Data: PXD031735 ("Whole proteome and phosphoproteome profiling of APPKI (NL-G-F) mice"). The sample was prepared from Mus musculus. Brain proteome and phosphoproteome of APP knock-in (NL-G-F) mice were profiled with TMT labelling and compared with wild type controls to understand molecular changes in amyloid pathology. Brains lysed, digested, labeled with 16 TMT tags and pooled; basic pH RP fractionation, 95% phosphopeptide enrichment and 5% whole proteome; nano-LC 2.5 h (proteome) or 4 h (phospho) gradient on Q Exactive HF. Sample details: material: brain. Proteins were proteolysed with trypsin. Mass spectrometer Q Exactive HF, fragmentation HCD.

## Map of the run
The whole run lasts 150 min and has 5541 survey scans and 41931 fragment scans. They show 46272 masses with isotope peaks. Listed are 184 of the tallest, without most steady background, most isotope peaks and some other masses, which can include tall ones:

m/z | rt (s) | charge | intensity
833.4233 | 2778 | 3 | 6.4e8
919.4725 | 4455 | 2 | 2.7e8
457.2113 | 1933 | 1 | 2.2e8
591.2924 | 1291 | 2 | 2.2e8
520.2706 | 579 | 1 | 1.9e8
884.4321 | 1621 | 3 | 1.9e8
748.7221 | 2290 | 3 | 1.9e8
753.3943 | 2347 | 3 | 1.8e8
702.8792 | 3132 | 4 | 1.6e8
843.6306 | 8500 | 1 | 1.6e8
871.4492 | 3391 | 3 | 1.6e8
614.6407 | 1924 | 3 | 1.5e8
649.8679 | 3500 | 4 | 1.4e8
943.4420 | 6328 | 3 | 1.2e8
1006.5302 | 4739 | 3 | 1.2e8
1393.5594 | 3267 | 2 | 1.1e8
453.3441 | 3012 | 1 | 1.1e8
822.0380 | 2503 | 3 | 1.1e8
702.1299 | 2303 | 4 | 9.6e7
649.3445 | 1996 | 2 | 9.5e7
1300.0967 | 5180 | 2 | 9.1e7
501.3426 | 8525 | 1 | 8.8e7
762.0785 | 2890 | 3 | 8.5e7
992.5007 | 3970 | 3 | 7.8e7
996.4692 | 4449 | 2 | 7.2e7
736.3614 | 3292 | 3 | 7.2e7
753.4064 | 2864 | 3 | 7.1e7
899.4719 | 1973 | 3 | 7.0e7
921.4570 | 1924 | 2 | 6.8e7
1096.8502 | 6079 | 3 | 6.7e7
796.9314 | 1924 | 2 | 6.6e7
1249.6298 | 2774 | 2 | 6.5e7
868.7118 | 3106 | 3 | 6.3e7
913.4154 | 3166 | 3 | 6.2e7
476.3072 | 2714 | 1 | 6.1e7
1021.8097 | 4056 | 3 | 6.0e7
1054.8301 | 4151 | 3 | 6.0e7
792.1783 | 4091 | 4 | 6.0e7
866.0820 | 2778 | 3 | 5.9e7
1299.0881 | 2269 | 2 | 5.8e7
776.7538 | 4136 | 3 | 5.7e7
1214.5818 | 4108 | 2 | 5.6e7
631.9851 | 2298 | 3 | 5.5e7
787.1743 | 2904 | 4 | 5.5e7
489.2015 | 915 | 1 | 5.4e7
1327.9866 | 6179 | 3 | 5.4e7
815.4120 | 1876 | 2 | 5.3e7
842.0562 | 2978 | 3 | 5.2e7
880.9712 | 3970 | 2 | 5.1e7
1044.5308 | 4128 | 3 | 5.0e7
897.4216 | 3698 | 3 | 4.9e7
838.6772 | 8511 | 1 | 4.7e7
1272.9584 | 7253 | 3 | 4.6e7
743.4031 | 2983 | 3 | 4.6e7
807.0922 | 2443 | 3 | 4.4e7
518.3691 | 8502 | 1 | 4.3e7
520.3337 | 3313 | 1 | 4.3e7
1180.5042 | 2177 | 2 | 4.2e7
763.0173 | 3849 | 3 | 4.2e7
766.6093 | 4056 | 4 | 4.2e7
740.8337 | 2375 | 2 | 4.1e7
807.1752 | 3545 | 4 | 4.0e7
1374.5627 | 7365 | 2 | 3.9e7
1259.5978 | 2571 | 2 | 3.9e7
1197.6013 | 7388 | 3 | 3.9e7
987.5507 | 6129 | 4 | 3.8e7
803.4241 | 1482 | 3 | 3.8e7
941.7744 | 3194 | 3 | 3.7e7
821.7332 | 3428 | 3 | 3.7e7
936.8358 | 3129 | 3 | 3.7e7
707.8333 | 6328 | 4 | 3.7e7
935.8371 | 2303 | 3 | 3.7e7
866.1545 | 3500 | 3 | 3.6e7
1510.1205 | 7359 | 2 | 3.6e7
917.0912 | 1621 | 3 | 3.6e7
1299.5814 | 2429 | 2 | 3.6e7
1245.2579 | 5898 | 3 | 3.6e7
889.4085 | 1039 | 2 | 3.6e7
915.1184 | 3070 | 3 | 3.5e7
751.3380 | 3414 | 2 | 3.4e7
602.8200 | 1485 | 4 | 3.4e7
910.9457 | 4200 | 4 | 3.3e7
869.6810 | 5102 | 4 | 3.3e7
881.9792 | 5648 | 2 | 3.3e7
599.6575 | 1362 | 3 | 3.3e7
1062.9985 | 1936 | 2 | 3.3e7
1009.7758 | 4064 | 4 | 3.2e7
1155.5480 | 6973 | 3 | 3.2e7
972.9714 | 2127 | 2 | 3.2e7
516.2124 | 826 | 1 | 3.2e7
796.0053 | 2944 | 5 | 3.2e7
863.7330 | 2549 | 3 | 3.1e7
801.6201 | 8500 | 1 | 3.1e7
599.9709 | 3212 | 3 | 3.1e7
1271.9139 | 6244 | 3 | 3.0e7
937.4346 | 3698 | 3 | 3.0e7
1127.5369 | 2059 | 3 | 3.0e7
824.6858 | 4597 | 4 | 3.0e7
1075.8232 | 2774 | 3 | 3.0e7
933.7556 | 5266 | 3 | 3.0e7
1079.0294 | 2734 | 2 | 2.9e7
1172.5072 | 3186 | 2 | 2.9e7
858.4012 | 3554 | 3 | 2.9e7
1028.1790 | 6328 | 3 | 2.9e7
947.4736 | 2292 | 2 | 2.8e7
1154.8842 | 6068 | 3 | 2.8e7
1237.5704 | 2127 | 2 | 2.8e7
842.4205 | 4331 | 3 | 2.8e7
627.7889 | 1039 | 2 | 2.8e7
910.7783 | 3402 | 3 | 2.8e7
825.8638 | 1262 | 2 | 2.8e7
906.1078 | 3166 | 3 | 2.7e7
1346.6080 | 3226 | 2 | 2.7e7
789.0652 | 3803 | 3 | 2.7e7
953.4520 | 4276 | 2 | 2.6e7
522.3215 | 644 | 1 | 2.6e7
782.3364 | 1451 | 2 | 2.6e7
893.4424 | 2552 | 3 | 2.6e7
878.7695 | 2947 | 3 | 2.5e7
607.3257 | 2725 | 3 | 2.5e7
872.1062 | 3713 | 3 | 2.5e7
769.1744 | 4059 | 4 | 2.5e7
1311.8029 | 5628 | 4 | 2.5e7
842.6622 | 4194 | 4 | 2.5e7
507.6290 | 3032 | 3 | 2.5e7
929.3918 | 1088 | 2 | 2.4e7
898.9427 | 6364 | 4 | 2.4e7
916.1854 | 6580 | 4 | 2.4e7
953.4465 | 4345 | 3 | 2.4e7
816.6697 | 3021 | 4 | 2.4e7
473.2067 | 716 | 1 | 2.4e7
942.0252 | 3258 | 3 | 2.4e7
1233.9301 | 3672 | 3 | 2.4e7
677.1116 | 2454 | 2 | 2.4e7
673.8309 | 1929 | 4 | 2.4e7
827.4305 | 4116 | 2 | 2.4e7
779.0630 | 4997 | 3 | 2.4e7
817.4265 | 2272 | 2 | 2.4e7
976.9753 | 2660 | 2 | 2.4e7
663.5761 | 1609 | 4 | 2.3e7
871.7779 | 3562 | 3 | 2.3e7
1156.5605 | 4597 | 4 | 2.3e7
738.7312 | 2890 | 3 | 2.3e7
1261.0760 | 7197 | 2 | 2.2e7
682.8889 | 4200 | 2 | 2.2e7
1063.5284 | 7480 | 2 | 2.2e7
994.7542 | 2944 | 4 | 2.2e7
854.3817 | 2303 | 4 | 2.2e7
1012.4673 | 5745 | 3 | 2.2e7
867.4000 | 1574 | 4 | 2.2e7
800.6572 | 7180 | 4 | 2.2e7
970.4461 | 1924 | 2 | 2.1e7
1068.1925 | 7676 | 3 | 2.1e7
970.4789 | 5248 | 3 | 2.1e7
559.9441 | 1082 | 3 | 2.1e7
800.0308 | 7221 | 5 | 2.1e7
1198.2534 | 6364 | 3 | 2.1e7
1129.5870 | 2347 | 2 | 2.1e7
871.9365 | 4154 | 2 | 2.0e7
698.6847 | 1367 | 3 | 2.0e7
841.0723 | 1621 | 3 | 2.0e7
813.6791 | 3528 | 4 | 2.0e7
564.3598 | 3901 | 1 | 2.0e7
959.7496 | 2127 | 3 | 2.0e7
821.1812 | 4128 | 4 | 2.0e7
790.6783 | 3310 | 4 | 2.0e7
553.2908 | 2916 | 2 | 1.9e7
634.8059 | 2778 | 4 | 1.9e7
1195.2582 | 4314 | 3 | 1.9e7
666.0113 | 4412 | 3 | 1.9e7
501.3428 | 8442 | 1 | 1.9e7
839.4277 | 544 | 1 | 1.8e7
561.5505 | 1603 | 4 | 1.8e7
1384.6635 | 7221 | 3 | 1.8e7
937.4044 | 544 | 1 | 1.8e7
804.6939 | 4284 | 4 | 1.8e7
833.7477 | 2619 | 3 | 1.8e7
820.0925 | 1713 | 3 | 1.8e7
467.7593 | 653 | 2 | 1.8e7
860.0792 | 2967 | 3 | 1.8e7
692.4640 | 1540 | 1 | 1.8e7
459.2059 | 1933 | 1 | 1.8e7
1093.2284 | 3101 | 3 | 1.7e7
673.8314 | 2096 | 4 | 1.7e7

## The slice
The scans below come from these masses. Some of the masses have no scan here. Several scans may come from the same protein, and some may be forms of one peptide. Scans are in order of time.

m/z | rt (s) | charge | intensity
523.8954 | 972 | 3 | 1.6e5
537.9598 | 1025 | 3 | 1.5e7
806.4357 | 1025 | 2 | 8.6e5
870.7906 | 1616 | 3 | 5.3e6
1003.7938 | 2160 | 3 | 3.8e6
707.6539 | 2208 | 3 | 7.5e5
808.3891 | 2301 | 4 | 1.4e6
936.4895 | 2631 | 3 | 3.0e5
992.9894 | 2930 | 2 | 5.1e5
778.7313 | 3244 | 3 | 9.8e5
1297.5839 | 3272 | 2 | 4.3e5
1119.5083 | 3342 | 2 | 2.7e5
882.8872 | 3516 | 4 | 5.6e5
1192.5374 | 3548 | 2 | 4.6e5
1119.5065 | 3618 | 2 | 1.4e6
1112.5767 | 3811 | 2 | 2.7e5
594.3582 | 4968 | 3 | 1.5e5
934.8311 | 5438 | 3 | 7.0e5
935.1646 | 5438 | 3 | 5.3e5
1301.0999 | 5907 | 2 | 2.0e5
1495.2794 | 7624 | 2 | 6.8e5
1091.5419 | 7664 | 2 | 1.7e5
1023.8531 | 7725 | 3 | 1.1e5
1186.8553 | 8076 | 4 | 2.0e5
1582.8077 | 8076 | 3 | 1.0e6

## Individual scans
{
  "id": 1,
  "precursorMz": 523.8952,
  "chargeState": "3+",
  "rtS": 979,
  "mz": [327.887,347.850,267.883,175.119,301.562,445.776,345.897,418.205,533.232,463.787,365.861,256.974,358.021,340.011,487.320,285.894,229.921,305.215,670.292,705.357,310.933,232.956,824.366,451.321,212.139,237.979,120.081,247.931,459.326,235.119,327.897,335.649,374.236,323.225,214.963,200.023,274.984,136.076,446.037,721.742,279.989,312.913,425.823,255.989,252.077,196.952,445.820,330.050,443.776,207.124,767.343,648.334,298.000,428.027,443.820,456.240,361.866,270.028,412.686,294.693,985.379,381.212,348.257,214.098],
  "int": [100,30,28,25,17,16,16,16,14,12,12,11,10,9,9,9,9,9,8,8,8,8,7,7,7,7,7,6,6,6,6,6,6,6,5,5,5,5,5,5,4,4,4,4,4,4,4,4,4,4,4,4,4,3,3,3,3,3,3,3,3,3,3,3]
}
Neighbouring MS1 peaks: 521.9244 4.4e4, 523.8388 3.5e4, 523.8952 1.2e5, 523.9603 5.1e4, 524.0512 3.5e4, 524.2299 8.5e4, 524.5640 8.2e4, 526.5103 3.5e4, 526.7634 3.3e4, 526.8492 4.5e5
Interpretation: [+304.2071]-S[+79.9663]IC[+58.0055]GPHDQDR
ID confidence: 90%
Annotated peaks:
175.119  y1
418.205  y3
533.232  y4
670.292  y5
335.649  y5^2
767.343  y6
824.366  y7
412.686  y7^2
985.379  y8
487.320  b2-H3PO4
648.334  b3-H3PO4
705.357  b4-H3PO4
305.215  tag ion

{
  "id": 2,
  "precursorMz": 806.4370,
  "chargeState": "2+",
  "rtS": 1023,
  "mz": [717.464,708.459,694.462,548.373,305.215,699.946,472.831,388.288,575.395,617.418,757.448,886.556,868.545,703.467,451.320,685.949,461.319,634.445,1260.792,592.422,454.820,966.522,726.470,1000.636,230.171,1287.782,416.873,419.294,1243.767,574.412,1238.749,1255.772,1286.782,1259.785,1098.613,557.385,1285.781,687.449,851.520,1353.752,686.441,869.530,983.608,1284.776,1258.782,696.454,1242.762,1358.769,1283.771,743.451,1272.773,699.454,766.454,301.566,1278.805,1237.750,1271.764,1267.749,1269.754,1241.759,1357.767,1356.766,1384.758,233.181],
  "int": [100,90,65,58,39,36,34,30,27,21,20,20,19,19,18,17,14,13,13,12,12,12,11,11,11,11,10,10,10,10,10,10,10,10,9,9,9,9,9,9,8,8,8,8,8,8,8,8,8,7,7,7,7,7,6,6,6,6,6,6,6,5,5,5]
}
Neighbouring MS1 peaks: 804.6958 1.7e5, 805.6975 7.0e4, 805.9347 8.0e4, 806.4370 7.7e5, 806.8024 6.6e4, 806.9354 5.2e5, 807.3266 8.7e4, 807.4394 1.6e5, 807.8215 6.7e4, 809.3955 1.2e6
Interpretation: (+304.21)-RRS(+79.97)LS(+79.97)PK(+304.21)
ID confidence: 90%
Annotated peaks:
451.320  y1
548.373  y2
461.319  b1
617.418  b2
686.441  b3-H3PO4
966.522  b5-H3PO4
757.448  parent-H3PO4^2
305.215  tag ion

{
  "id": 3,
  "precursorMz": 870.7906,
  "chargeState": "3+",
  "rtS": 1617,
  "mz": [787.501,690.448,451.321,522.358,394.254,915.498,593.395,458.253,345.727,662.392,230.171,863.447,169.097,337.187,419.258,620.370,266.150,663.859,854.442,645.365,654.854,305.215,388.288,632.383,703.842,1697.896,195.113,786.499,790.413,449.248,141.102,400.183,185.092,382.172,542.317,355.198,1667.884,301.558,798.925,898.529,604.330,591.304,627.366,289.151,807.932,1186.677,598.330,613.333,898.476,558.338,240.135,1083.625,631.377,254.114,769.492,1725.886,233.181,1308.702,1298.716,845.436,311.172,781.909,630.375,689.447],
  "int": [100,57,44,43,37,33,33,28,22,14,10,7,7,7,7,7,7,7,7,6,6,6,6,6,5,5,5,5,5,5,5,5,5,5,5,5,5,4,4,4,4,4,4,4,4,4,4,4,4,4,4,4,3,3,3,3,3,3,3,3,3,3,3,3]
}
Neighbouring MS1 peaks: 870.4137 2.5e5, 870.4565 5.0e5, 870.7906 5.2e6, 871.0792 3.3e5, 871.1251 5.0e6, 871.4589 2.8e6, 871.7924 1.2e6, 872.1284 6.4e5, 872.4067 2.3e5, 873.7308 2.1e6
Interpretation: (+304.21)-NSRPSS(+79.97)PVNTPSSQPPAAK(+304.21)
ID confidence: 85%
Not ruled out: (+304.21)-NSRPS(+79.97)SPVNTPSSQPPAAK(+304.21) (15%)
Annotated peaks for the first candidate:
451.321  y1
522.358  y2
593.395  y3
690.448  y4
345.727  y4^2
787.501  y5
394.254  y5^2
1186.677  y9
419.258  b1
662.392  b3
898.529  y6-NH3
645.365  b3-NH3
915.498  b6-H3PO4
458.253  b6-H3PO4^2
613.333  b9-H3PO4^2
663.859  b10-H3PO4^2
703.842  b10-H2O^2
1725.886  b14-H3PO4
863.447  b14-H3PO4^2
141.102  int. PA-CO
169.097  int. PA
185.092  int. PS
195.113  int. PP
240.135  int. PAA
266.150  int. PPA
311.172  int. PVN
337.187  int. PPAA
400.183  int. NTPS
305.215  tag ion

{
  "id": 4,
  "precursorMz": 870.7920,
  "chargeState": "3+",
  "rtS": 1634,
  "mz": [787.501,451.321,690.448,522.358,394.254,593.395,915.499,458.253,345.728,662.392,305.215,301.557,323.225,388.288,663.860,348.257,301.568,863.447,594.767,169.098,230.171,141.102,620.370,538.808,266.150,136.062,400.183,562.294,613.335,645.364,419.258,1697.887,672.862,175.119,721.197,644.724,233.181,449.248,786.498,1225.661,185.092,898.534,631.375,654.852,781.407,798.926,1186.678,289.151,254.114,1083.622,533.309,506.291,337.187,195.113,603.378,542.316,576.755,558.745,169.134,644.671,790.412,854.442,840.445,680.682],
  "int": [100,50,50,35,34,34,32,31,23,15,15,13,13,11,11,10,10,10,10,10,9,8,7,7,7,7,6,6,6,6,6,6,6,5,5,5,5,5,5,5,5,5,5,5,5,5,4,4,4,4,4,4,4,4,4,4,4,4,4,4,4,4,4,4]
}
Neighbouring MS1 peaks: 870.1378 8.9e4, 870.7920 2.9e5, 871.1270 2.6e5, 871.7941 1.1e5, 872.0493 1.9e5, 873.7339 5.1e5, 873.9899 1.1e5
The same precursor as scan 3 and at about the same time. The peaks in common include that scan's y1, y2, y3, y4, y4^2, y5, y5^2 and y9.
Interpretation: (+304.21)-NSRPSS(+79.97)PVNTPSSQPPAAK(+304.21)
ID confidence: 85%
Not ruled out: (+304.21)-NSRPS(+79.97)SPVNTPSSQPPAAK(+304.21) (10%)
Annotated peaks for the first candidate:
451.321  y1
522.358  y2
593.395  y3
690.448  y4
345.728  y4^2
787.501  y5
394.254  y5^2
1186.678  y9
419.258  b1
506.291  b2
662.392  b3
898.534  y6-NH3
645.364  b3-NH3
915.499  b6-H3PO4
458.253  b6-H3PO4^2
1225.661  b9-H3PO4
613.335  b9-H3PO4^2
663.860  b10-H3PO4^2
863.447  b14-H3PO4^2
141.102  int. PA-CO
169.098  int. PA
185.092  int. PS
195.113  int. PP
266.150  int. PPA
337.187  int. PPAA
400.183  int. NTPS
305.215  tag ion

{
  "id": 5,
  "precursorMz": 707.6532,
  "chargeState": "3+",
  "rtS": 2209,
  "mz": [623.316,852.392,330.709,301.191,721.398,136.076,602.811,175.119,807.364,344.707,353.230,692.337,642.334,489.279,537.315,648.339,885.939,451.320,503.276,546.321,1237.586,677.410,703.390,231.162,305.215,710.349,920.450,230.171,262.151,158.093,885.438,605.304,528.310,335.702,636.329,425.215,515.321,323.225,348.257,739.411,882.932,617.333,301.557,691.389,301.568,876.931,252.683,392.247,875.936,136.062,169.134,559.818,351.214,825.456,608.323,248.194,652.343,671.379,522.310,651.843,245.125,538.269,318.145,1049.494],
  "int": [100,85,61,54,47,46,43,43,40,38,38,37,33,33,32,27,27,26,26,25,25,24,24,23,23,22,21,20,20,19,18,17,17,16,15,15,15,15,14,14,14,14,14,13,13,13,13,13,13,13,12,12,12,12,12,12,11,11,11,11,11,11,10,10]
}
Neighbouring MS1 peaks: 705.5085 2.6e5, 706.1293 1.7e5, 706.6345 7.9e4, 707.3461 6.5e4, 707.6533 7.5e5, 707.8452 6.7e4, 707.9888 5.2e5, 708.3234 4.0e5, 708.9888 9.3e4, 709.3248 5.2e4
Interpretation: (+304.21)-RAS(+79.97)SPGYIDS(+79.97)PTYSR
ID confidence: 75%
Not ruled out: (+304.21)-RASS(+79.97)PGYIDS(+79.97)PTYSR (20%)
Annotated peaks for the first candidate:
175.119  y1
262.151  y2
425.215  y3
623.316  y5
231.162  b1^2
158.093  y1-NH3
245.125  y2-NH3
605.304  y5-H2O
692.337  y6-H3PO4
807.364  y7-H3PO4
920.450  y8-H3PO4
1237.586  y11-H3PO4
301.191  b3-H3PO4^2
344.707  b4-H3PO4^2
503.276  b7-H3PO4^2
559.818  b8-H3PO4^2
617.333  b9-H3PO4^2
318.145  int. PGY
136.076  immonium Y
305.215  tag ion

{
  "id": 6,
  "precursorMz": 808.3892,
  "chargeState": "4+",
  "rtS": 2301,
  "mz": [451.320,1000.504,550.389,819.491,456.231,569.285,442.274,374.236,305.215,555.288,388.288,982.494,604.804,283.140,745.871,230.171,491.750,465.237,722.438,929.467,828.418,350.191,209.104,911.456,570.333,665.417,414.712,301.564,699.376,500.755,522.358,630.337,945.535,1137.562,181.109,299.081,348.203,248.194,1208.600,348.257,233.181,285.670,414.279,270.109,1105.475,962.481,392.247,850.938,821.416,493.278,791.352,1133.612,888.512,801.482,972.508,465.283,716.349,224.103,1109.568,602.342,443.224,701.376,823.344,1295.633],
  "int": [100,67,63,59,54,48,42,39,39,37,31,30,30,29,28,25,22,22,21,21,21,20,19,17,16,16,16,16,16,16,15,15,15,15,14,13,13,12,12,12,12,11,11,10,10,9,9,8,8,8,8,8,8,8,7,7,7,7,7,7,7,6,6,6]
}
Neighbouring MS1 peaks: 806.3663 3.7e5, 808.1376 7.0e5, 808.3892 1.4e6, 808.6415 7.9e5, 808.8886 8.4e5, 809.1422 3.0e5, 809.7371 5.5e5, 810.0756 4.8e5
Interpretation: [+304.2071]-HQEETAHAPGQPLHC[+58.0055]STGS[+79.9663]PGDVK[+304.2071] picked at isotope +1
ID confidence: 90%
Annotated peaks:
451.320  y1
550.389  y2
665.417  y3
722.438  y4
819.491  y5
442.274  b1
570.333  b2
285.670  b2^2
699.376  b3
350.191  b3^2
828.418  b4
414.712  b4^2
929.467  b5
465.237  b5^2
1000.504  b6
500.755  b6^2
1137.562  b7
569.285  b7^2
1208.600  b8
604.804  b8^2
745.871  b11^2
850.938  b13^2
801.482  y5-H2O
888.512  y6-H3PO4
945.535  y7-H3PO4
1133.612  y9-H3PO4
716.349  y11-H3PO4^2
821.416  y13-H3PO4^2
962.481  y16-H3PO4^2
911.456  b5-H2O
456.231  b5-H2O^2
982.494  b6-H2O
491.750  b6-H2O^2
414.279  a1
972.508  a6
1109.568  a7
181.109  int. AH-CO
209.104  int. AH
270.109  int. PGD
283.140  int. PGQ
299.081  int. HC[+58.0055]
348.203  int. PLH
493.278  int. PGQPL
630.337  int. PGQPLH
305.215  tag ion

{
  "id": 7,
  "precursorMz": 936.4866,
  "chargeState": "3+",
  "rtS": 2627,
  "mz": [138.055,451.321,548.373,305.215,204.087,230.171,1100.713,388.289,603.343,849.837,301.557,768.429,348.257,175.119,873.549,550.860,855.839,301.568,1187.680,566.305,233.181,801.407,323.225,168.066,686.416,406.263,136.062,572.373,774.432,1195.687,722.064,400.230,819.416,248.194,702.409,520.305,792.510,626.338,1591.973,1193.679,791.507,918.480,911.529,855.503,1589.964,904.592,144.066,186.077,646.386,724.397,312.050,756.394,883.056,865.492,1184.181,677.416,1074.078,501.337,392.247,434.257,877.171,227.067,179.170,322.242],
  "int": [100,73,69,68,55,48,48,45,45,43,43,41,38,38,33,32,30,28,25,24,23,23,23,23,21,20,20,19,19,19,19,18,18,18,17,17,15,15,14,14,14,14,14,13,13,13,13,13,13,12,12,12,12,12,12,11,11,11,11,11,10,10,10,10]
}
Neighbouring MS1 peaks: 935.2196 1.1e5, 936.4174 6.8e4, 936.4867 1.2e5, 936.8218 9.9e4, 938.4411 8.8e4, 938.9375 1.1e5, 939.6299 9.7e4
Interpretation: (+304.21)-TNT(+79.97)M(+15.99)N(+0.98)GS(+79.97)K(+304.21)SPVISRPK(+304.21) picked at isotope +1
ID confidence: 65%
Not ruled out: (+304.21)-TNT(+79.97)M(+15.99)NGSK(+304.21)S(+79.97)PVISRPK(+304.21) picked at isotope +2 (20%)
Annotated peaks for the first candidate:
451.321  y1
548.373  y2
791.507  y4
904.592  y5
1100.713  y7
550.860  y7^2
406.263  b1
520.305  b2
873.549  y11-H3PO4^2
603.343  b3-H3PO4
305.215  tag ion
792.510  y4+i

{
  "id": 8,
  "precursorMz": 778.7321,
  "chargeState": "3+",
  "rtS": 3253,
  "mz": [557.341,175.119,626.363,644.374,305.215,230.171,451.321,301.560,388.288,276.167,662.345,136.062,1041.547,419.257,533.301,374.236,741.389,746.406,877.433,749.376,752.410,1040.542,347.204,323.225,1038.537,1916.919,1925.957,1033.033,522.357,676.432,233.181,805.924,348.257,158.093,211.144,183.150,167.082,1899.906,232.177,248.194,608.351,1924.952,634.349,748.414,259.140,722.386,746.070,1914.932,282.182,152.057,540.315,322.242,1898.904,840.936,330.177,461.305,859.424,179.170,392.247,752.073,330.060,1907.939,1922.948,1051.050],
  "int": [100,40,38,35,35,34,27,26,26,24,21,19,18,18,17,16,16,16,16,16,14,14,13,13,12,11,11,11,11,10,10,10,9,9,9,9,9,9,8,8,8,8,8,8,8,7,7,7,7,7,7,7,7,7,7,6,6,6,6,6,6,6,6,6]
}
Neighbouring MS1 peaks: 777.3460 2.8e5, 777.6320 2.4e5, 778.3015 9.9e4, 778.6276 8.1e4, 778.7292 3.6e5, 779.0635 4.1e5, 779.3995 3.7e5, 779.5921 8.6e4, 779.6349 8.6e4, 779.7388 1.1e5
Interpretation: (+304.21)-NNESQWK(+304.21)DS(+79.97)PLATR
ID confidence: 99%
Annotated peaks:
175.119  y1
276.167  y2
347.204  y3
557.341  y5
419.257  b1
533.301  b2
662.345  b3
749.376  b4
877.433  b5
748.414  b7^2
805.924  b8^2
158.093  y1-NH3
259.140  y2-NH3
330.177  y3-NH3
540.315  y5-NH3
626.363  y6-H3PO4
741.389  y7-H3PO4
1898.904  y13-NH3
859.424  b5-H2O
634.349  a3
746.070  parent-H3PO4^3
183.150  int. PL-CO
211.144  int. PL
282.182  int. PLA
305.215  tag ion
746.406  parent-H3PO4^3+i
1899.906  y13-NH3+i

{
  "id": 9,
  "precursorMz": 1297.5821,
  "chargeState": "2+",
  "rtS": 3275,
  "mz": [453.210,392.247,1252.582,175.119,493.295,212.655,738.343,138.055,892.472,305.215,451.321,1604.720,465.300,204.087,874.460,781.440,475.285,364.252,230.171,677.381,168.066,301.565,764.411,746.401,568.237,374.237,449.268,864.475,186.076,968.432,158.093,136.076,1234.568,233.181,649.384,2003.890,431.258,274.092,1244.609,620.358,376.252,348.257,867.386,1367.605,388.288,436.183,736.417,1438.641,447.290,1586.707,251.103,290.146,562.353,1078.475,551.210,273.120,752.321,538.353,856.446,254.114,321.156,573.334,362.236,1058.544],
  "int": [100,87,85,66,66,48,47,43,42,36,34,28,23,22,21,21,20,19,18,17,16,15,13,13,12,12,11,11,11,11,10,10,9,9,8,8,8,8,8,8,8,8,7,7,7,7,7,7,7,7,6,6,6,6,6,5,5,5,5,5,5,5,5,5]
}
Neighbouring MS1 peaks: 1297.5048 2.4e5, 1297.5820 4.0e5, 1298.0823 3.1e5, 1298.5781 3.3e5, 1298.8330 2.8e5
Interpretation: (+304.21)-STPSSQPS(+79.97)AN(+0.98)GVQTEGLDYDR
ID confidence: 90%
Annotated peaks:
175.119  y1
290.146  y2
453.210  y3
568.237  y4
738.343  y6
867.386  y7
968.432  y8
1252.582  y11
1367.605  y12
1438.641  y13
392.247  b1
493.295  b2
677.381  b4
764.411  b5
892.472  b6
158.093  y1-NH3
273.120  y2-NH3
436.183  y3-NH3
551.210  y4-NH3
1078.475  y9-H2O
1234.568  y11-H2O
1604.720  y15-H3PO4
2003.890  y19-H3PO4
475.285  b2-H2O
746.401  b5-H2O
874.460  b6-H2O
1058.544  b8-H3PO4
1244.609  b10-H3PO4
364.252  a1
465.300  a2
562.353  a3
649.384  a4
736.417  a5
864.475  a6
136.076  immonium Y
305.215  tag ion

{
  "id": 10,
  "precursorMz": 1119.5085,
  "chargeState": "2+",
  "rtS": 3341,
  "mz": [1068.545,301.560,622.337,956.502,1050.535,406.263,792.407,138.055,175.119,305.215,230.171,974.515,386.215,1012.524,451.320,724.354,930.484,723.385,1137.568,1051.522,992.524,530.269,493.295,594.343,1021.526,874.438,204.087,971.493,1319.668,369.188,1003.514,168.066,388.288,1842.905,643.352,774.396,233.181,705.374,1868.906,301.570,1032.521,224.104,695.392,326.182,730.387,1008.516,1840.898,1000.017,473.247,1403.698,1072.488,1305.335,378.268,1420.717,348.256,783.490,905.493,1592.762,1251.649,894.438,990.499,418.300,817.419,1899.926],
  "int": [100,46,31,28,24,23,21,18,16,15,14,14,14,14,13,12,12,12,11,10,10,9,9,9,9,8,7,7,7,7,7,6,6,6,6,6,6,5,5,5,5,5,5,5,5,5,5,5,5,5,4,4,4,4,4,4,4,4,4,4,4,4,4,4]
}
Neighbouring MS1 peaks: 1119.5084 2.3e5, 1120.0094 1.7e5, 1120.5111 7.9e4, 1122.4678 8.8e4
Interpretation: (+304.21)-TSETS(+79.97)IS(+79.97)PPGSSIGSPNR
ID confidence: 95%
Annotated peaks:
175.119  y1
386.215  y3
473.247  y4
530.269  y5
643.352  y6
730.387  y7
817.419  y8
874.438  y9
971.493  y10
1068.545  y11
406.263  b1
493.295  b2
622.337  b3
723.385  b4
369.188  y3-NH3
1050.535  y11-H2O
1051.522  y11-NH3
1137.568  y12-H3PO4
705.374  b4-H2O
792.407  b5-H3PO4
905.493  b6-H3PO4
1072.488  b7-H3PO4
378.268  a1
594.343  a3
695.392  a4
305.215  tag ion

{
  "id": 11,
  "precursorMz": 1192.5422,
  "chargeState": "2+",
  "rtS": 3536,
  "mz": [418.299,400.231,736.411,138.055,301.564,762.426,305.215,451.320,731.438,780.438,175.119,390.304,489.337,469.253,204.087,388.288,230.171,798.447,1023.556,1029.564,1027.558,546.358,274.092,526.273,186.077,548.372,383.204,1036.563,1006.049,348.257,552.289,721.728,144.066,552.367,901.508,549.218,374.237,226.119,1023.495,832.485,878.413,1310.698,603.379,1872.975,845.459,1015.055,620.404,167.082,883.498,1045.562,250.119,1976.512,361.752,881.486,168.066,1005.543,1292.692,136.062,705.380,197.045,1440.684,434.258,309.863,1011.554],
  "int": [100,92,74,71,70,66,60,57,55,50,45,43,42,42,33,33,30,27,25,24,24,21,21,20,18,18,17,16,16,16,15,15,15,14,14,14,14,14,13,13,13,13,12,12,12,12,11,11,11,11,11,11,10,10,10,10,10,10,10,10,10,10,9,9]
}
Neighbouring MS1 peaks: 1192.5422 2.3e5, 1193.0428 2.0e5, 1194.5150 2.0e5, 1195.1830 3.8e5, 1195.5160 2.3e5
Interpretation: (+304.21)-LAGGQTS(+79.97)QPT(+79.97)TPLTS(+79.97)PQR
ID confidence: 70%
Not ruled out: (+304.21)-LAGGQTS(+79.97)QPTT(+79.97)PLTS(+79.97)PQR (20%)
Annotated peaks for the first candidate:
175.119  y1
400.231  y3
878.413  y7
418.299  b1
489.337  b2
546.358  b3
603.379  b4
731.438  b5
832.485  b6
383.204  y3-NH3
469.253  y4-H3PO4
549.218  y4-H2O
780.438  y7-H3PO4
881.486  y8-H3PO4
901.508  b7-H3PO4
1029.564  b8-H3PO4
390.304  a1
305.215  tag ion

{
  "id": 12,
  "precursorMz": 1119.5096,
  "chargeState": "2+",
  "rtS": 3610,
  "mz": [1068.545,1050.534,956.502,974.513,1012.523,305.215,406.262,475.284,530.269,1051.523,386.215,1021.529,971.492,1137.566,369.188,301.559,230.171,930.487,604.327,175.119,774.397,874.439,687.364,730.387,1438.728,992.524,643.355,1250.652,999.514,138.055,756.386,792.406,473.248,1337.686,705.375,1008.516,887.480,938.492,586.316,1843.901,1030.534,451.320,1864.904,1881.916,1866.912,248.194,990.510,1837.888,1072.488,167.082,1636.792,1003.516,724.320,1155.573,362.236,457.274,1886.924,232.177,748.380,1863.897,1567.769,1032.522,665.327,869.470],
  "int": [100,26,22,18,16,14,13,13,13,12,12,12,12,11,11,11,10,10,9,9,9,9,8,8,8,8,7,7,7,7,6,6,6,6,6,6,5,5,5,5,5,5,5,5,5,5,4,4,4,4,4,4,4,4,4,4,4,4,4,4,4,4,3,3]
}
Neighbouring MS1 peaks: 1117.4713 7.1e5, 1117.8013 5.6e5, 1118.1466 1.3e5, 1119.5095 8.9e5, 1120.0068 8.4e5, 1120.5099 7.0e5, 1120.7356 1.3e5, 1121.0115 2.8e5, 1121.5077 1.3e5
The same precursor as scan 10, but 4 min later. A modification may sit on another residue here, which would move the fragments between the two sites. Shared peaks include scan 10's y3, y4, y5, y6, y7, y9, y10 and y11.
Interpretation: (+304.21)-TS(+79.97)ETSIS(+79.97)PPGSSIGSPNR
ID confidence: 95%
Annotated peaks:
175.119  y1
386.215  y3
473.248  y4
530.269  y5
643.355  y6
730.387  y7
874.439  y9
971.492  y10
1068.545  y11
406.262  b1
369.188  y3-NH3
1050.534  y11-H2O
1051.523  y11-NH3
1137.566  y12-H3PO4
1250.652  y13-H3PO4
1337.686  y14-H3PO4
1438.728  y15-H3PO4
1567.769  y16-H3PO4
475.284  b2-H3PO4
604.327  b3-H3PO4
705.375  b4-H3PO4
792.406  b5-H3PO4
1072.488  b7-H3PO4
305.215  tag ion

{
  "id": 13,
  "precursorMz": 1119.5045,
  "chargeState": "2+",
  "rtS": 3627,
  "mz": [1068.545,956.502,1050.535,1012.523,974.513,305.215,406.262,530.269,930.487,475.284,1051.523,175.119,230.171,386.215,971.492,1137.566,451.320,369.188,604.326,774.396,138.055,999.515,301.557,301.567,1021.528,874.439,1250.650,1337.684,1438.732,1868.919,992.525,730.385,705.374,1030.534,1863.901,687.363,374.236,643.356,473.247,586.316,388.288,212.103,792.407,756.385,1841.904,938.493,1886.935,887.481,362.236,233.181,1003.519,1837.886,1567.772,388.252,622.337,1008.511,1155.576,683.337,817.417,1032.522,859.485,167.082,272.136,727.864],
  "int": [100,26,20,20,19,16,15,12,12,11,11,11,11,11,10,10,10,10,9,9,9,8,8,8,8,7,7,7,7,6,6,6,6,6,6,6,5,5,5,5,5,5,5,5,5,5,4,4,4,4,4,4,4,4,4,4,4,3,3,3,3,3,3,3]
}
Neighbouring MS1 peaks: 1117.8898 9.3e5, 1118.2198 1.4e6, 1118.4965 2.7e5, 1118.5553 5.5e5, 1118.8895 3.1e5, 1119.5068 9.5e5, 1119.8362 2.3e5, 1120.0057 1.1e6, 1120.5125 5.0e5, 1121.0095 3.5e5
The same precursor as scan 10, but 5 min later. A modification may sit on another residue here, which would move the fragments between the two sites. The peaks in common include that scan's y4, y5, y6, y7, y8, y9, y10 and y11.
Interpretation: (+304.21)-TS(+79.97)ETSIS(+79.97)PPGSSIGSPNR
ID confidence: 90%
Not ruled out: (+304.21)-T(+79.97)SETSIS(+79.97)PPGSSIGSPNR (5%)
Annotated peaks for the first candidate:
175.119  y1
386.215  y3
473.247  y4
530.269  y5
643.356  y6
730.385  y7
817.417  y8
874.439  y9
971.492  y10
1068.545  y11
406.262  b1
272.136  y2-NH3
369.188  y3-NH3
1050.535  y11-H2O
1051.523  y11-NH3
1137.566  y12-H3PO4
1250.650  y13-H3PO4
1337.684  y14-H3PO4
1438.732  y15-H3PO4
1567.772  y16-H3PO4
475.284  b2-H3PO4
604.326  b3-H3PO4
705.374  b4-H3PO4
792.407  b5-H3PO4
212.103  int. PN
305.215  tag ion

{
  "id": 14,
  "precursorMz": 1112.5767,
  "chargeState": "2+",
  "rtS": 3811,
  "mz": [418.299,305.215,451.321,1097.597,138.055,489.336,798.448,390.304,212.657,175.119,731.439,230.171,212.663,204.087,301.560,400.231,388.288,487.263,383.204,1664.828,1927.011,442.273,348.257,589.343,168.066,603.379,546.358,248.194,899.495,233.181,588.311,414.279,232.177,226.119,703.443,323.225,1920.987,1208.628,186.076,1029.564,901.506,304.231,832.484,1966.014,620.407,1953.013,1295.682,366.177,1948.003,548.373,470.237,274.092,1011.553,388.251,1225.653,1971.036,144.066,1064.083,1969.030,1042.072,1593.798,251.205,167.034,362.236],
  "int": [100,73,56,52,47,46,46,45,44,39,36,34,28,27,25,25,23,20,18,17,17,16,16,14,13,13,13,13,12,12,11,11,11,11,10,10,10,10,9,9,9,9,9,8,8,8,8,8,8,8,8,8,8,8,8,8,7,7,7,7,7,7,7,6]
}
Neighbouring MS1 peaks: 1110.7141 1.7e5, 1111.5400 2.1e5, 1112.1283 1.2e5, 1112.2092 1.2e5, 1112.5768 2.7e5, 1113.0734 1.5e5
Interpretation: (+304.21)-LAGGQTS(+79.97)QPTTPLTSPQR
ID confidence: 90%
Annotated peaks:
175.119  y1
400.231  y3
487.263  y4
588.311  y5
798.448  y7
899.495  y8
1097.597  y10
1225.653  y11
418.299  b1
489.336  b2
546.358  b3
603.379  b4
731.439  b5
832.484  b6
383.204  y3-NH3
470.237  y4-NH3
1208.628  y11-NH3
901.506  b7-H3PO4
1029.564  b8-H3PO4
390.304  a1
703.443  a5
226.119  int. QP
305.215  tag ion

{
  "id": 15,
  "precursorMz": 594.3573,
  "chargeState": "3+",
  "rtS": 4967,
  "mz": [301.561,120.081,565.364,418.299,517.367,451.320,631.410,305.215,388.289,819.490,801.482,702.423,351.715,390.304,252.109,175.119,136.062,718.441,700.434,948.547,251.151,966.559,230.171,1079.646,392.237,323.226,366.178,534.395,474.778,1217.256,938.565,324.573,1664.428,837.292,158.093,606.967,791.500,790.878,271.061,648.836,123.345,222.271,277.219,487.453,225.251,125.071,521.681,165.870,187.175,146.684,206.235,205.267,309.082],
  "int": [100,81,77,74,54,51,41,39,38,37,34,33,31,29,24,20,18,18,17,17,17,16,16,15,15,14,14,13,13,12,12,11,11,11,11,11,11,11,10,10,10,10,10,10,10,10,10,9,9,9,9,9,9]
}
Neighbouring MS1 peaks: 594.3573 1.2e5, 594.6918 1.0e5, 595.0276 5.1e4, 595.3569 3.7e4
Interpretation: (+304.21)-LVNSTFLHNK(+304.21)
ID confidence: 99%
Annotated peaks:
451.320  y1
565.364  y2
702.423  y3
351.715  y3^2
418.299  b1
517.367  b2
631.410  b3
718.441  b4
819.490  b5
966.559  b6
1079.646  b7
700.434  b4-H2O
801.482  b5-H2O
948.547  b6-H2O
390.304  a1
791.500  a5
938.565  a6
251.151  int. LH
252.109  int. HN
120.081  immonium F
305.215  tag ion

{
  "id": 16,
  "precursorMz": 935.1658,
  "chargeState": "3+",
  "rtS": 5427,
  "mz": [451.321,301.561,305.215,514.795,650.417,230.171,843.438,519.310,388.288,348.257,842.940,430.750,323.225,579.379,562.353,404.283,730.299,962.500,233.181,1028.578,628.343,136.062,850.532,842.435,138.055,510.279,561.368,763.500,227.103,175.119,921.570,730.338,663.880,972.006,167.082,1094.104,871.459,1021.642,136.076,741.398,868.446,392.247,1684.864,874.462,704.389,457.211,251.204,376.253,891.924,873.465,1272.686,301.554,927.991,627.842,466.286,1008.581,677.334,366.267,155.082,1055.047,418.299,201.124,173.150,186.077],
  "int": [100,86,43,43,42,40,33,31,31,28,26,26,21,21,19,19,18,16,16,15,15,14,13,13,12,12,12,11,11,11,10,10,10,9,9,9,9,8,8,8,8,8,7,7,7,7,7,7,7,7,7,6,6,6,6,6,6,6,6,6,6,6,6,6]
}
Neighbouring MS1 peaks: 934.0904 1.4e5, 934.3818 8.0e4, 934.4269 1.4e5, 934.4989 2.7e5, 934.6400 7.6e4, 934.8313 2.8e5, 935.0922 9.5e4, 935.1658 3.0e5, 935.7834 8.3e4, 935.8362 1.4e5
Interpretation: (+304.21)-VDNARVS(+79.97)PEVGSADVASIAQK(+304.21) picked at isotope +2
ID confidence: 99%
Annotated peaks:
451.321  y1
579.379  y2
650.417  y3
763.500  y4
850.532  y5
921.570  y6
404.283  b1
519.310  b2
704.389  b4
430.750  b5^2
561.368  y2-H2O
562.353  y2-NH3
962.500  y16-H2O^2
1028.578  b7-H3PO4
514.795  b7-H3PO4^2
627.842  b9-H3PO4^2
842.435  b14-H3PO4^2
305.215  tag ion
628.343  b9-H3PO4^2+i
842.940  b14-H3PO4^2+i
843.438  b14-H3PO4^2+2i

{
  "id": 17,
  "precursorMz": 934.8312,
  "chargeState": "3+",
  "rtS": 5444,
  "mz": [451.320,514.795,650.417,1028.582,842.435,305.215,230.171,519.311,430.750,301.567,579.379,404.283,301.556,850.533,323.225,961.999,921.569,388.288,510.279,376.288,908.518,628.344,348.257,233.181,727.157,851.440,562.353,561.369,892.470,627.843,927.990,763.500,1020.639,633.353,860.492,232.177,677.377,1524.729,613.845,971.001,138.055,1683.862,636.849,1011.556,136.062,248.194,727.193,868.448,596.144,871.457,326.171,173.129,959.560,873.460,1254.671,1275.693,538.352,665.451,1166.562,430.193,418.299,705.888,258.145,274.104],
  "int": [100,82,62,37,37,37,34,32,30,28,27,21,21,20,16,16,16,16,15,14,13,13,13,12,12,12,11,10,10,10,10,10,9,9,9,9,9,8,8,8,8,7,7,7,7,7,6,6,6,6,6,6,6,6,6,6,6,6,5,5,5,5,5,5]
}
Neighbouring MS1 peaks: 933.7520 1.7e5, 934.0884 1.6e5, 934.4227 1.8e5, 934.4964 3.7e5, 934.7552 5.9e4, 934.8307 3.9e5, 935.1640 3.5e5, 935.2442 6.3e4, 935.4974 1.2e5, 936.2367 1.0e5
Interpretation: (+304.21)-VDNARVS(+79.97)PEVGSADVASIAQK(+304.21) picked at isotope +1
ID confidence: 99%
Annotated peaks:
451.320  y1
579.379  y2
650.417  y3
763.500  y4
850.533  y5
921.569  y6
1020.639  y7
404.283  b1
519.311  b2
633.353  b3
860.492  b5
430.750  b5^2
959.560  b6
561.369  y2-H2O
562.353  y2-NH3
1028.582  b7-H3PO4
514.795  b7-H3PO4^2
1254.671  b9-H3PO4
627.843  b9-H3PO4^2
677.377  b10-H3PO4^2
705.888  b11-H3PO4^2
1683.862  b14-H3PO4
842.435  b14-H3PO4^2
971.001  b17-H3PO4^2
376.288  a1
258.145  int. VAS
274.104  int. SAD
326.171  int. PEV
305.215  tag ion
628.344  b9-H3PO4^2+i

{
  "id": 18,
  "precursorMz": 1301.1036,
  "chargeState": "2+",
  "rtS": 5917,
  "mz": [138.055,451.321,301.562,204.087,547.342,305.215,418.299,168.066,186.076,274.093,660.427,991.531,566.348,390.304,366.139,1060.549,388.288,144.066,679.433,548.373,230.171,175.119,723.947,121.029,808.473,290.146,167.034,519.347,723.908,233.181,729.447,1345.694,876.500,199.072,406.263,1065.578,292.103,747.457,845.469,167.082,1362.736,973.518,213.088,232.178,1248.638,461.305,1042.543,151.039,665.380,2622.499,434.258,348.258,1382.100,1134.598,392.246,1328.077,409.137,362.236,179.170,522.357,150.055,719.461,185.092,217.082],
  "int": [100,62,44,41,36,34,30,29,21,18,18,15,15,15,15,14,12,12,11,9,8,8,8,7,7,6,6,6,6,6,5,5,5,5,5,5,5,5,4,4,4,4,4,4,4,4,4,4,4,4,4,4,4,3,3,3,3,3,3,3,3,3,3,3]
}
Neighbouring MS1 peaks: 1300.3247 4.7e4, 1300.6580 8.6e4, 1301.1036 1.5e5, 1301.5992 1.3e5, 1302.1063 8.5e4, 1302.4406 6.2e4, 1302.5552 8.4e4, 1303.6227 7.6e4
Interpretation: (+304.21)-LELSEDS(+79.97)PNS(+79.97)EQELDK(+304.21)
ID confidence: 99%
Annotated peaks:
451.321  y1
566.348  y2
679.433  y3
808.473  y4
1065.578  y6
418.299  b1
547.342  b2
660.427  b3
747.457  b4
876.500  b5
991.531  b6
1134.598  y7-H3PO4
1248.638  y8-H3PO4
1345.694  y9-H3PO4
729.447  b4-H2O
973.518  b6-H2O
1060.549  b7-H3PO4
390.304  a1
519.347  a2
719.461  a4
305.215  tag ion

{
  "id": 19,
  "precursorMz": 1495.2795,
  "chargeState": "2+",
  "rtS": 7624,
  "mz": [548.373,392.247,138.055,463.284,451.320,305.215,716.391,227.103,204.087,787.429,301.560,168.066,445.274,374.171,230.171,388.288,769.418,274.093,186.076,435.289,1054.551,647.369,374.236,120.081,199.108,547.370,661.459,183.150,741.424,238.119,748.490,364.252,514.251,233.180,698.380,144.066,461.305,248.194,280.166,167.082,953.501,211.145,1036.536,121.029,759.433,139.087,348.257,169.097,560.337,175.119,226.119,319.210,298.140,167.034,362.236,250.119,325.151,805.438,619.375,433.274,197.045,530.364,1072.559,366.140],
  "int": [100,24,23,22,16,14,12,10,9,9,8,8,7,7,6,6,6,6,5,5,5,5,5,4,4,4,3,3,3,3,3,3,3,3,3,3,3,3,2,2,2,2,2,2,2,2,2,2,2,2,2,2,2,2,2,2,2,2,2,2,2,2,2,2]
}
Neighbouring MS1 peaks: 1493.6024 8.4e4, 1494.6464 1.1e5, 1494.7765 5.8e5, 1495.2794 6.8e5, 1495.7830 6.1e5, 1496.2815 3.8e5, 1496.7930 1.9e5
Interpretation: (+304.21)-SAPSSAPST(+79.97)PLSTDAPEFLSIPK(+304.21) picked at isotope +1
ID confidence: 30%
Not ruled out: (+304.21)-SAPSSAPSTPLS(+79.97)TDAPEFLSIPK(+304.21) picked at isotope +1 (20%); (+304.21)-SAPSSAPSTPLST(+79.97)DAPEFLSIPK(+304.21) picked at isotope +1 (20%); (+304.21)-SAPSSAPS(+79.97)TPLSTDAPEFLSIPK(+304.21) picked at isotope +1 (15%)
Annotated peaks for the first candidate:
451.320  y1
548.373  y2
661.459  y3
748.490  y4
392.247  b1
463.284  b2
560.337  b3
647.369  b4
805.438  b6
530.364  y2-H2O
445.274  b2-H2O
716.391  b5-H2O
787.429  b6-H2O
1072.559  b9-H3PO4
364.252  a1
435.289  a2
619.375  a4
169.097  int. AP
183.150  int. PL-CO
199.108  int. PE-CO
211.145  int. PL
227.103  int. PE
298.140  int. APE
374.171  int. PEF
514.251  int. PLSTD
120.081  immonium F
305.215  tag ion

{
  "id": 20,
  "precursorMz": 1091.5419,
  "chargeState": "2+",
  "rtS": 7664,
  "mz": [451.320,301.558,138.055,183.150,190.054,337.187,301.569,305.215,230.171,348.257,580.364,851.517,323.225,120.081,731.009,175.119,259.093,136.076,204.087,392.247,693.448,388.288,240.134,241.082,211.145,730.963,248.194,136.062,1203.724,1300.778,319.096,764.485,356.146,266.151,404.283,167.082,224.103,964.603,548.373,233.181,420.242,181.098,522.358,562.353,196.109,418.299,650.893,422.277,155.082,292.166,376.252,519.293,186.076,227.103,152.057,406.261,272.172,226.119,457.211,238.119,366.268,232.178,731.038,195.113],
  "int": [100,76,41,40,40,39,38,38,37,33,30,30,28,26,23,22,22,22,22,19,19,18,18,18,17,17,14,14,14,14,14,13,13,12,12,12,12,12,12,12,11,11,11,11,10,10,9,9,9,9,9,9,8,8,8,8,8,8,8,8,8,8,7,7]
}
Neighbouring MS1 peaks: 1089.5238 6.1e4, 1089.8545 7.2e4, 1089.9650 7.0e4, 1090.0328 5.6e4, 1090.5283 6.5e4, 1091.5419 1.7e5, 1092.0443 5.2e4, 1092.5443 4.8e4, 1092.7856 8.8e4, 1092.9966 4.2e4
Interpretation: (+42.01)-M(+15.99)EEPLGS(+79.97)PPAALSALEK(+304.21)
ID confidence: 99%
Annotated peaks:
451.320  y1
580.364  y2
693.448  y3
764.485  y4
851.517  y5
964.603  y6
1203.724  y9
1300.778  y10
650.893  y10^2
190.054  b1
319.096  b2
562.353  y2-H2O
240.134  int. PAA
266.151  int. PPA
337.187  int. PPAA
356.146  int. EEP
305.215  tag ion

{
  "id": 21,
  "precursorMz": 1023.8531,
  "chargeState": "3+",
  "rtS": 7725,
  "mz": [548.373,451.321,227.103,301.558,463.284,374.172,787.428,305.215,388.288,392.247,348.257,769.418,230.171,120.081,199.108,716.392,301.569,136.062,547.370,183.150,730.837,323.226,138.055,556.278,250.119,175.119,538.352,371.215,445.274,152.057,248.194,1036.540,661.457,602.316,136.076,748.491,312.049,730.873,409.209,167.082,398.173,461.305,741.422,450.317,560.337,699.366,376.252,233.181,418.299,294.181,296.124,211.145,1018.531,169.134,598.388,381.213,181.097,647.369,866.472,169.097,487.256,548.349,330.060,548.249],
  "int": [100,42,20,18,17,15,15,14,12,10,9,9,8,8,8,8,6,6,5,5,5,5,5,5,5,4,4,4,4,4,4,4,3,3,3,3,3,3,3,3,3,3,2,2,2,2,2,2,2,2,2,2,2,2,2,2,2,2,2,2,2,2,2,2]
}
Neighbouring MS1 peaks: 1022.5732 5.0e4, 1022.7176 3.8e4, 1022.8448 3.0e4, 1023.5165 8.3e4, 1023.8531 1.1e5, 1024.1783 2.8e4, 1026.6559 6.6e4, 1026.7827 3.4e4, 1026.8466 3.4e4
Interpretation: (+304.21)-SAPSS(+79.97)APST(+79.97)PLSTDAPEFLSIPK(+304.21) picked at isotope +1
ID confidence: 50%
Not ruled out: (+304.21)-SAPSS(+79.97)APS(+79.97)TPLSTDAPEFLSIPK(+304.21) picked at isotope +1 (10%); (+304.21)-SAPSS(+79.97)APSTPLS(+79.97)TDAPEFLSIPK(+304.21) picked at isotope +1 (10%); (+304.21)-SAPSSAPS(+79.97)T(+79.97)PLSTDAPEFLSIPK(+304.21) picked at isotope +1 (5%)
Annotated peaks for the first candidate:
451.321  y1
548.373  y2
661.457  y3
748.491  y4
392.247  b1
463.284  b2
560.337  b3
647.369  b4
445.274  b2-H2O
716.392  b5-H3PO4
787.428  b6-H3PO4
169.097  int. AP
183.150  int. PL-CO
199.108  int. PE-CO
211.145  int. PL
227.103  int. PE
374.172  int. PEF
487.256  int. PEFL
120.081  immonium F
305.215  tag ion

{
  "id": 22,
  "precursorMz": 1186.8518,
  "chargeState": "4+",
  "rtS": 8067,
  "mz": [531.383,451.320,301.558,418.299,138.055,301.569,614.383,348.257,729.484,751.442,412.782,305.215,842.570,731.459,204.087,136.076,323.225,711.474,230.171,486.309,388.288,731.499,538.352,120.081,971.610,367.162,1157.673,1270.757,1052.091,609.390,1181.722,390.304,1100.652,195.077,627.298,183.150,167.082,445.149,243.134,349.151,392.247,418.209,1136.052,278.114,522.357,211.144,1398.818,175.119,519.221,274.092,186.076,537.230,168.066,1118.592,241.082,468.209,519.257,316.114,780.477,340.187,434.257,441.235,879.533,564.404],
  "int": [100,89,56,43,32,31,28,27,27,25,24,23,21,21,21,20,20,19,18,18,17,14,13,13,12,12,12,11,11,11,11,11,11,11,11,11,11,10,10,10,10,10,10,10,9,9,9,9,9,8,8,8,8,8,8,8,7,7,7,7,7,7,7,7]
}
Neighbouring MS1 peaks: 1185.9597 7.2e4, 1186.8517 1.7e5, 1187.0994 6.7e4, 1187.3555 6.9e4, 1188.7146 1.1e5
Interpretation: [+304.2071]-IIPTLEEGLQLPS[+79.9663]PTATSQLPLESDAVEC[+58.0055]LNYQHYK[+304.2071]
ID confidence: 55%
Not ruled out: [+304.2071]-IIPTLEEGLQLPSPTATS[+79.9663]QLPLESDAVEC[+58.0055]LNYQHYK[+304.2071] (15%); [+304.2071]-IIPTLEEGLQLPSPT[+79.9663]ATSQLPLESDAVEC[+58.0055]LNYQHYK[+304.2071] (10%); [+304.2071]-IIPTLEEGLQLPSPTAT[+79.9663]SQLPLESDAVEC[+58.0055]LNYQHYK[+304.2071] (10%)
Annotated peaks for the first candidate:
451.320  y1
614.383  y2
751.442  y3
1136.052  y16^2
418.299  b1
531.383  b2
729.484  b4
842.570  b5
971.610  b6
1100.652  b7
1157.673  b8
1270.757  b9
1398.818  b10
711.474  b4-H2O
390.304  a1
183.150  int. IP-CO
211.144  int. IP
243.134  int. LE
278.114  int. NY
316.114  int. EEG
340.187  int. PLE
441.235  int. PTLE
519.257  int. LNYQ
627.298  int. PTLEEG
136.076  immonium Y
305.215  tag ion

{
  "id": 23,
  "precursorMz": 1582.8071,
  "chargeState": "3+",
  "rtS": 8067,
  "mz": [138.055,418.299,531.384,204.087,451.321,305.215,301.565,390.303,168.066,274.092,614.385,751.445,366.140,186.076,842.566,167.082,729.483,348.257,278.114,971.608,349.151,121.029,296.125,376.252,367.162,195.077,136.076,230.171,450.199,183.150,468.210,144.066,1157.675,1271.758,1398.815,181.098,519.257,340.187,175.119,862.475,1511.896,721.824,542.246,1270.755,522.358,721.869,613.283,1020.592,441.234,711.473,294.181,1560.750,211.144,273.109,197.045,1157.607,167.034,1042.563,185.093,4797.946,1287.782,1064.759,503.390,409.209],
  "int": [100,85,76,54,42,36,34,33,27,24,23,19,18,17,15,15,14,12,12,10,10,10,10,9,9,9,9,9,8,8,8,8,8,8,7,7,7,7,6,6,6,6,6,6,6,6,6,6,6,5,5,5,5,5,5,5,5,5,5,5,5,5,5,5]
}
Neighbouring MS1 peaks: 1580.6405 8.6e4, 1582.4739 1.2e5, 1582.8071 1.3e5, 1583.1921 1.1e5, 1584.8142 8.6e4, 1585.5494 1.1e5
Interpretation: [+304.2071]-IIPTLEEGLQLPS[+79.9663]PTATSQLPLESDAVEC[+58.0055]LN[+0.9840]YQHYK[+304.2071] picked at isotope +1
ID confidence: 70%
Not ruled out: [+304.2071]-IIPTLEEGLQLPS[+79.9663]PTATSQLPLESDAVEC[+58.0055]LNYQHYK[+304.2071] picked at isotope +2 (10%)
Annotated peaks for the first candidate:
451.321  y1
614.385  y2
751.445  y3
1042.563  y5
1157.607  y6
1560.750  y9
418.299  b1
531.384  b2
729.483  b4
842.566  b5
971.608  b6
1157.675  b8
1270.755  b9
1398.815  b10
1511.896  b11
862.475  y4-NH3
711.473  b4-H2O
390.303  a1
503.390  a2
183.150  int. IP-CO
211.144  int. IP
340.187  int. PLE
441.234  int. PTLE
542.246  int. PLESD
613.283  int. PLESDA
136.076  immonium Y
305.215  tag ion
1271.758  b9+i

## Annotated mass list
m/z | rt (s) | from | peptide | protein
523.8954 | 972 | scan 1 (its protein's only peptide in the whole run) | [+304.2071]-S[+79.9663]IC[+58.0055]GPHDQDR | Abcb1a (rests on one peptide)
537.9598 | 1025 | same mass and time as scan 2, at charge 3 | (+304.21)-RRS(+79.97)LS(+79.97)PK(+304.21) | Prp4k
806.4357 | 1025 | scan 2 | (+304.21)-RRS(+79.97)LS(+79.97)PK(+304.21) | Prp4k
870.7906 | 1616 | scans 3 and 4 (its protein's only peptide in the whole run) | (+304.21)-NSRPSS(+79.97)PVNTPSSQPPAAK(+304.21) (site uncertain) | Enah (rests on one peptide)
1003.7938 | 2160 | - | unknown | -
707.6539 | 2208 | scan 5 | (+304.21)-RAS(+79.97)SPGYIDS(+79.97)PTYSR (site uncertain) | Ablim3
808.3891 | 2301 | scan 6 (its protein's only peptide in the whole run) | [+304.2071]-HQEETAHAPGQPLHC[+58.0055]STGS[+79.9663]PGDVK[+304.2071] picked at isotope +1 | Skt (rests on one peptide)
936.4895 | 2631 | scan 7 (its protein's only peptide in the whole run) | (+304.21)-TNT(+79.97)M(+15.99)N(+0.98)GS(+79.97)K(+304.21)SPVISRPK(+304.21) picked at isotope +1 (modification uncertain) | Enah (rests on one peptide)
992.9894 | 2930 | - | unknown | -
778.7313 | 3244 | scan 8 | (+304.21)-NNESQWK(+304.21)DS(+79.97)PLATR | Ube4b
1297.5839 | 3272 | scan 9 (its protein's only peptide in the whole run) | (+304.21)-STPSSQPS(+79.97)AN(+0.98)GVQTEGLDYDR | Enah (rests on one peptide)
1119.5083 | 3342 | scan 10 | (+304.21)-TSETS(+79.97)IS(+79.97)PPGSSIGSPNR | Ablim3
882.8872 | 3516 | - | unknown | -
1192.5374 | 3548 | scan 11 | (+304.21)-LAGGQTS(+79.97)QPT(+79.97)TPLTS(+79.97)PQR (site uncertain) | Ube4b
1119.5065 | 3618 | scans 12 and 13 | (+304.21)-TS(+79.97)ETSIS(+79.97)PPGSSIGSPNR | Ablim3
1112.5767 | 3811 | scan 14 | (+304.21)-LAGGQTS(+79.97)QPTTPLTSPQR | Ube4b
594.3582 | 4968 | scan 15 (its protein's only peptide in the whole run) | (+304.21)-LVNSTFLHNK(+304.21) | Sv2a (rests on one peptide)
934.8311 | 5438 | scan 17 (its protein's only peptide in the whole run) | (+304.21)-VDNARVS(+79.97)PEVGSADVASIAQK(+304.21) picked at isotope +1 | Washc2 (rests on one peptide)
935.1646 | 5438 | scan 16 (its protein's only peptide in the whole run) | (+304.21)-VDNARVS(+79.97)PEVGSADVASIAQK(+304.21) picked at isotope +2 | Washc2 (rests on one peptide)
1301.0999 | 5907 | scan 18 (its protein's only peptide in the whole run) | (+304.21)-LELSEDS(+79.97)PNS(+79.97)EQELDK(+304.21) | Skt (rests on one peptide)
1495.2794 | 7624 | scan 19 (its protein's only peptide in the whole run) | (+304.21)-SAPSSAPST(+79.97)PLSTDAPEFLSIPK(+304.21) picked at isotope +1 (site uncertain) | Pitpnc1 (rests on one peptide)
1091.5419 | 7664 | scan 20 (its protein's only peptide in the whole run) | (+42.01)-M(+15.99)EEPLGS(+79.97)PPAALSALEK(+304.21) | Rilpl1 (rests on one peptide)
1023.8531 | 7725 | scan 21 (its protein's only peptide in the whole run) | (+304.21)-SAPSS(+79.97)APST(+79.97)PLSTDAPEFLSIPK(+304.21) picked at isotope +1 (only a guess) | Pitpnc1, if the peptide is right (rests on one peptide)
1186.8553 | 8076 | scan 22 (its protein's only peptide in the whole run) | [+304.2071]-IIPTLEEGLQLPS[+79.9663]PTATSQLPLESDAVEC[+58.0055]LNYQHYK[+304.2071] (site uncertain) | Hnrnpk (rests on one peptide)
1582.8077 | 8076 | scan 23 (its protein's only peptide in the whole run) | [+304.2071]-IIPTLEEGLQLPS[+79.9663]PTATSQLPLESDAVEC[+58.0055]LN[+0.9840]YQHYK[+304.2071] picked at isotope +1 (uncertain) | Hnrnpk, if the peptide is right (rests on one peptide)

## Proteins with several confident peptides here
- Scans 3, 4, 7 and 9: 3 peptides of Protein enabled homolog (Enah, Q03173). These scans cover residues 350-368 and 732-768 of its 802 residues.
- Scans 5, 10, 12 and 13: 2 peptides of Actin-binding LIM protein 3 (Ablim3, Q69ZX8). These scans cover residues 276-293 and 370-384 of its 682 residues.
- Scans 6 and 18: 2 peptides of Sickle tail protein (Skt, A2AQ25). These scans cover residues 851-874 and 1029-1044 of its 1946 residues.
- Scans 8, 11 and 14: 2 peptides of Ubiquitin conjugation factor E4 B (Ube4b, Q9ES00). These scans cover residues 17-34 and 666-679 of its 1173 residues.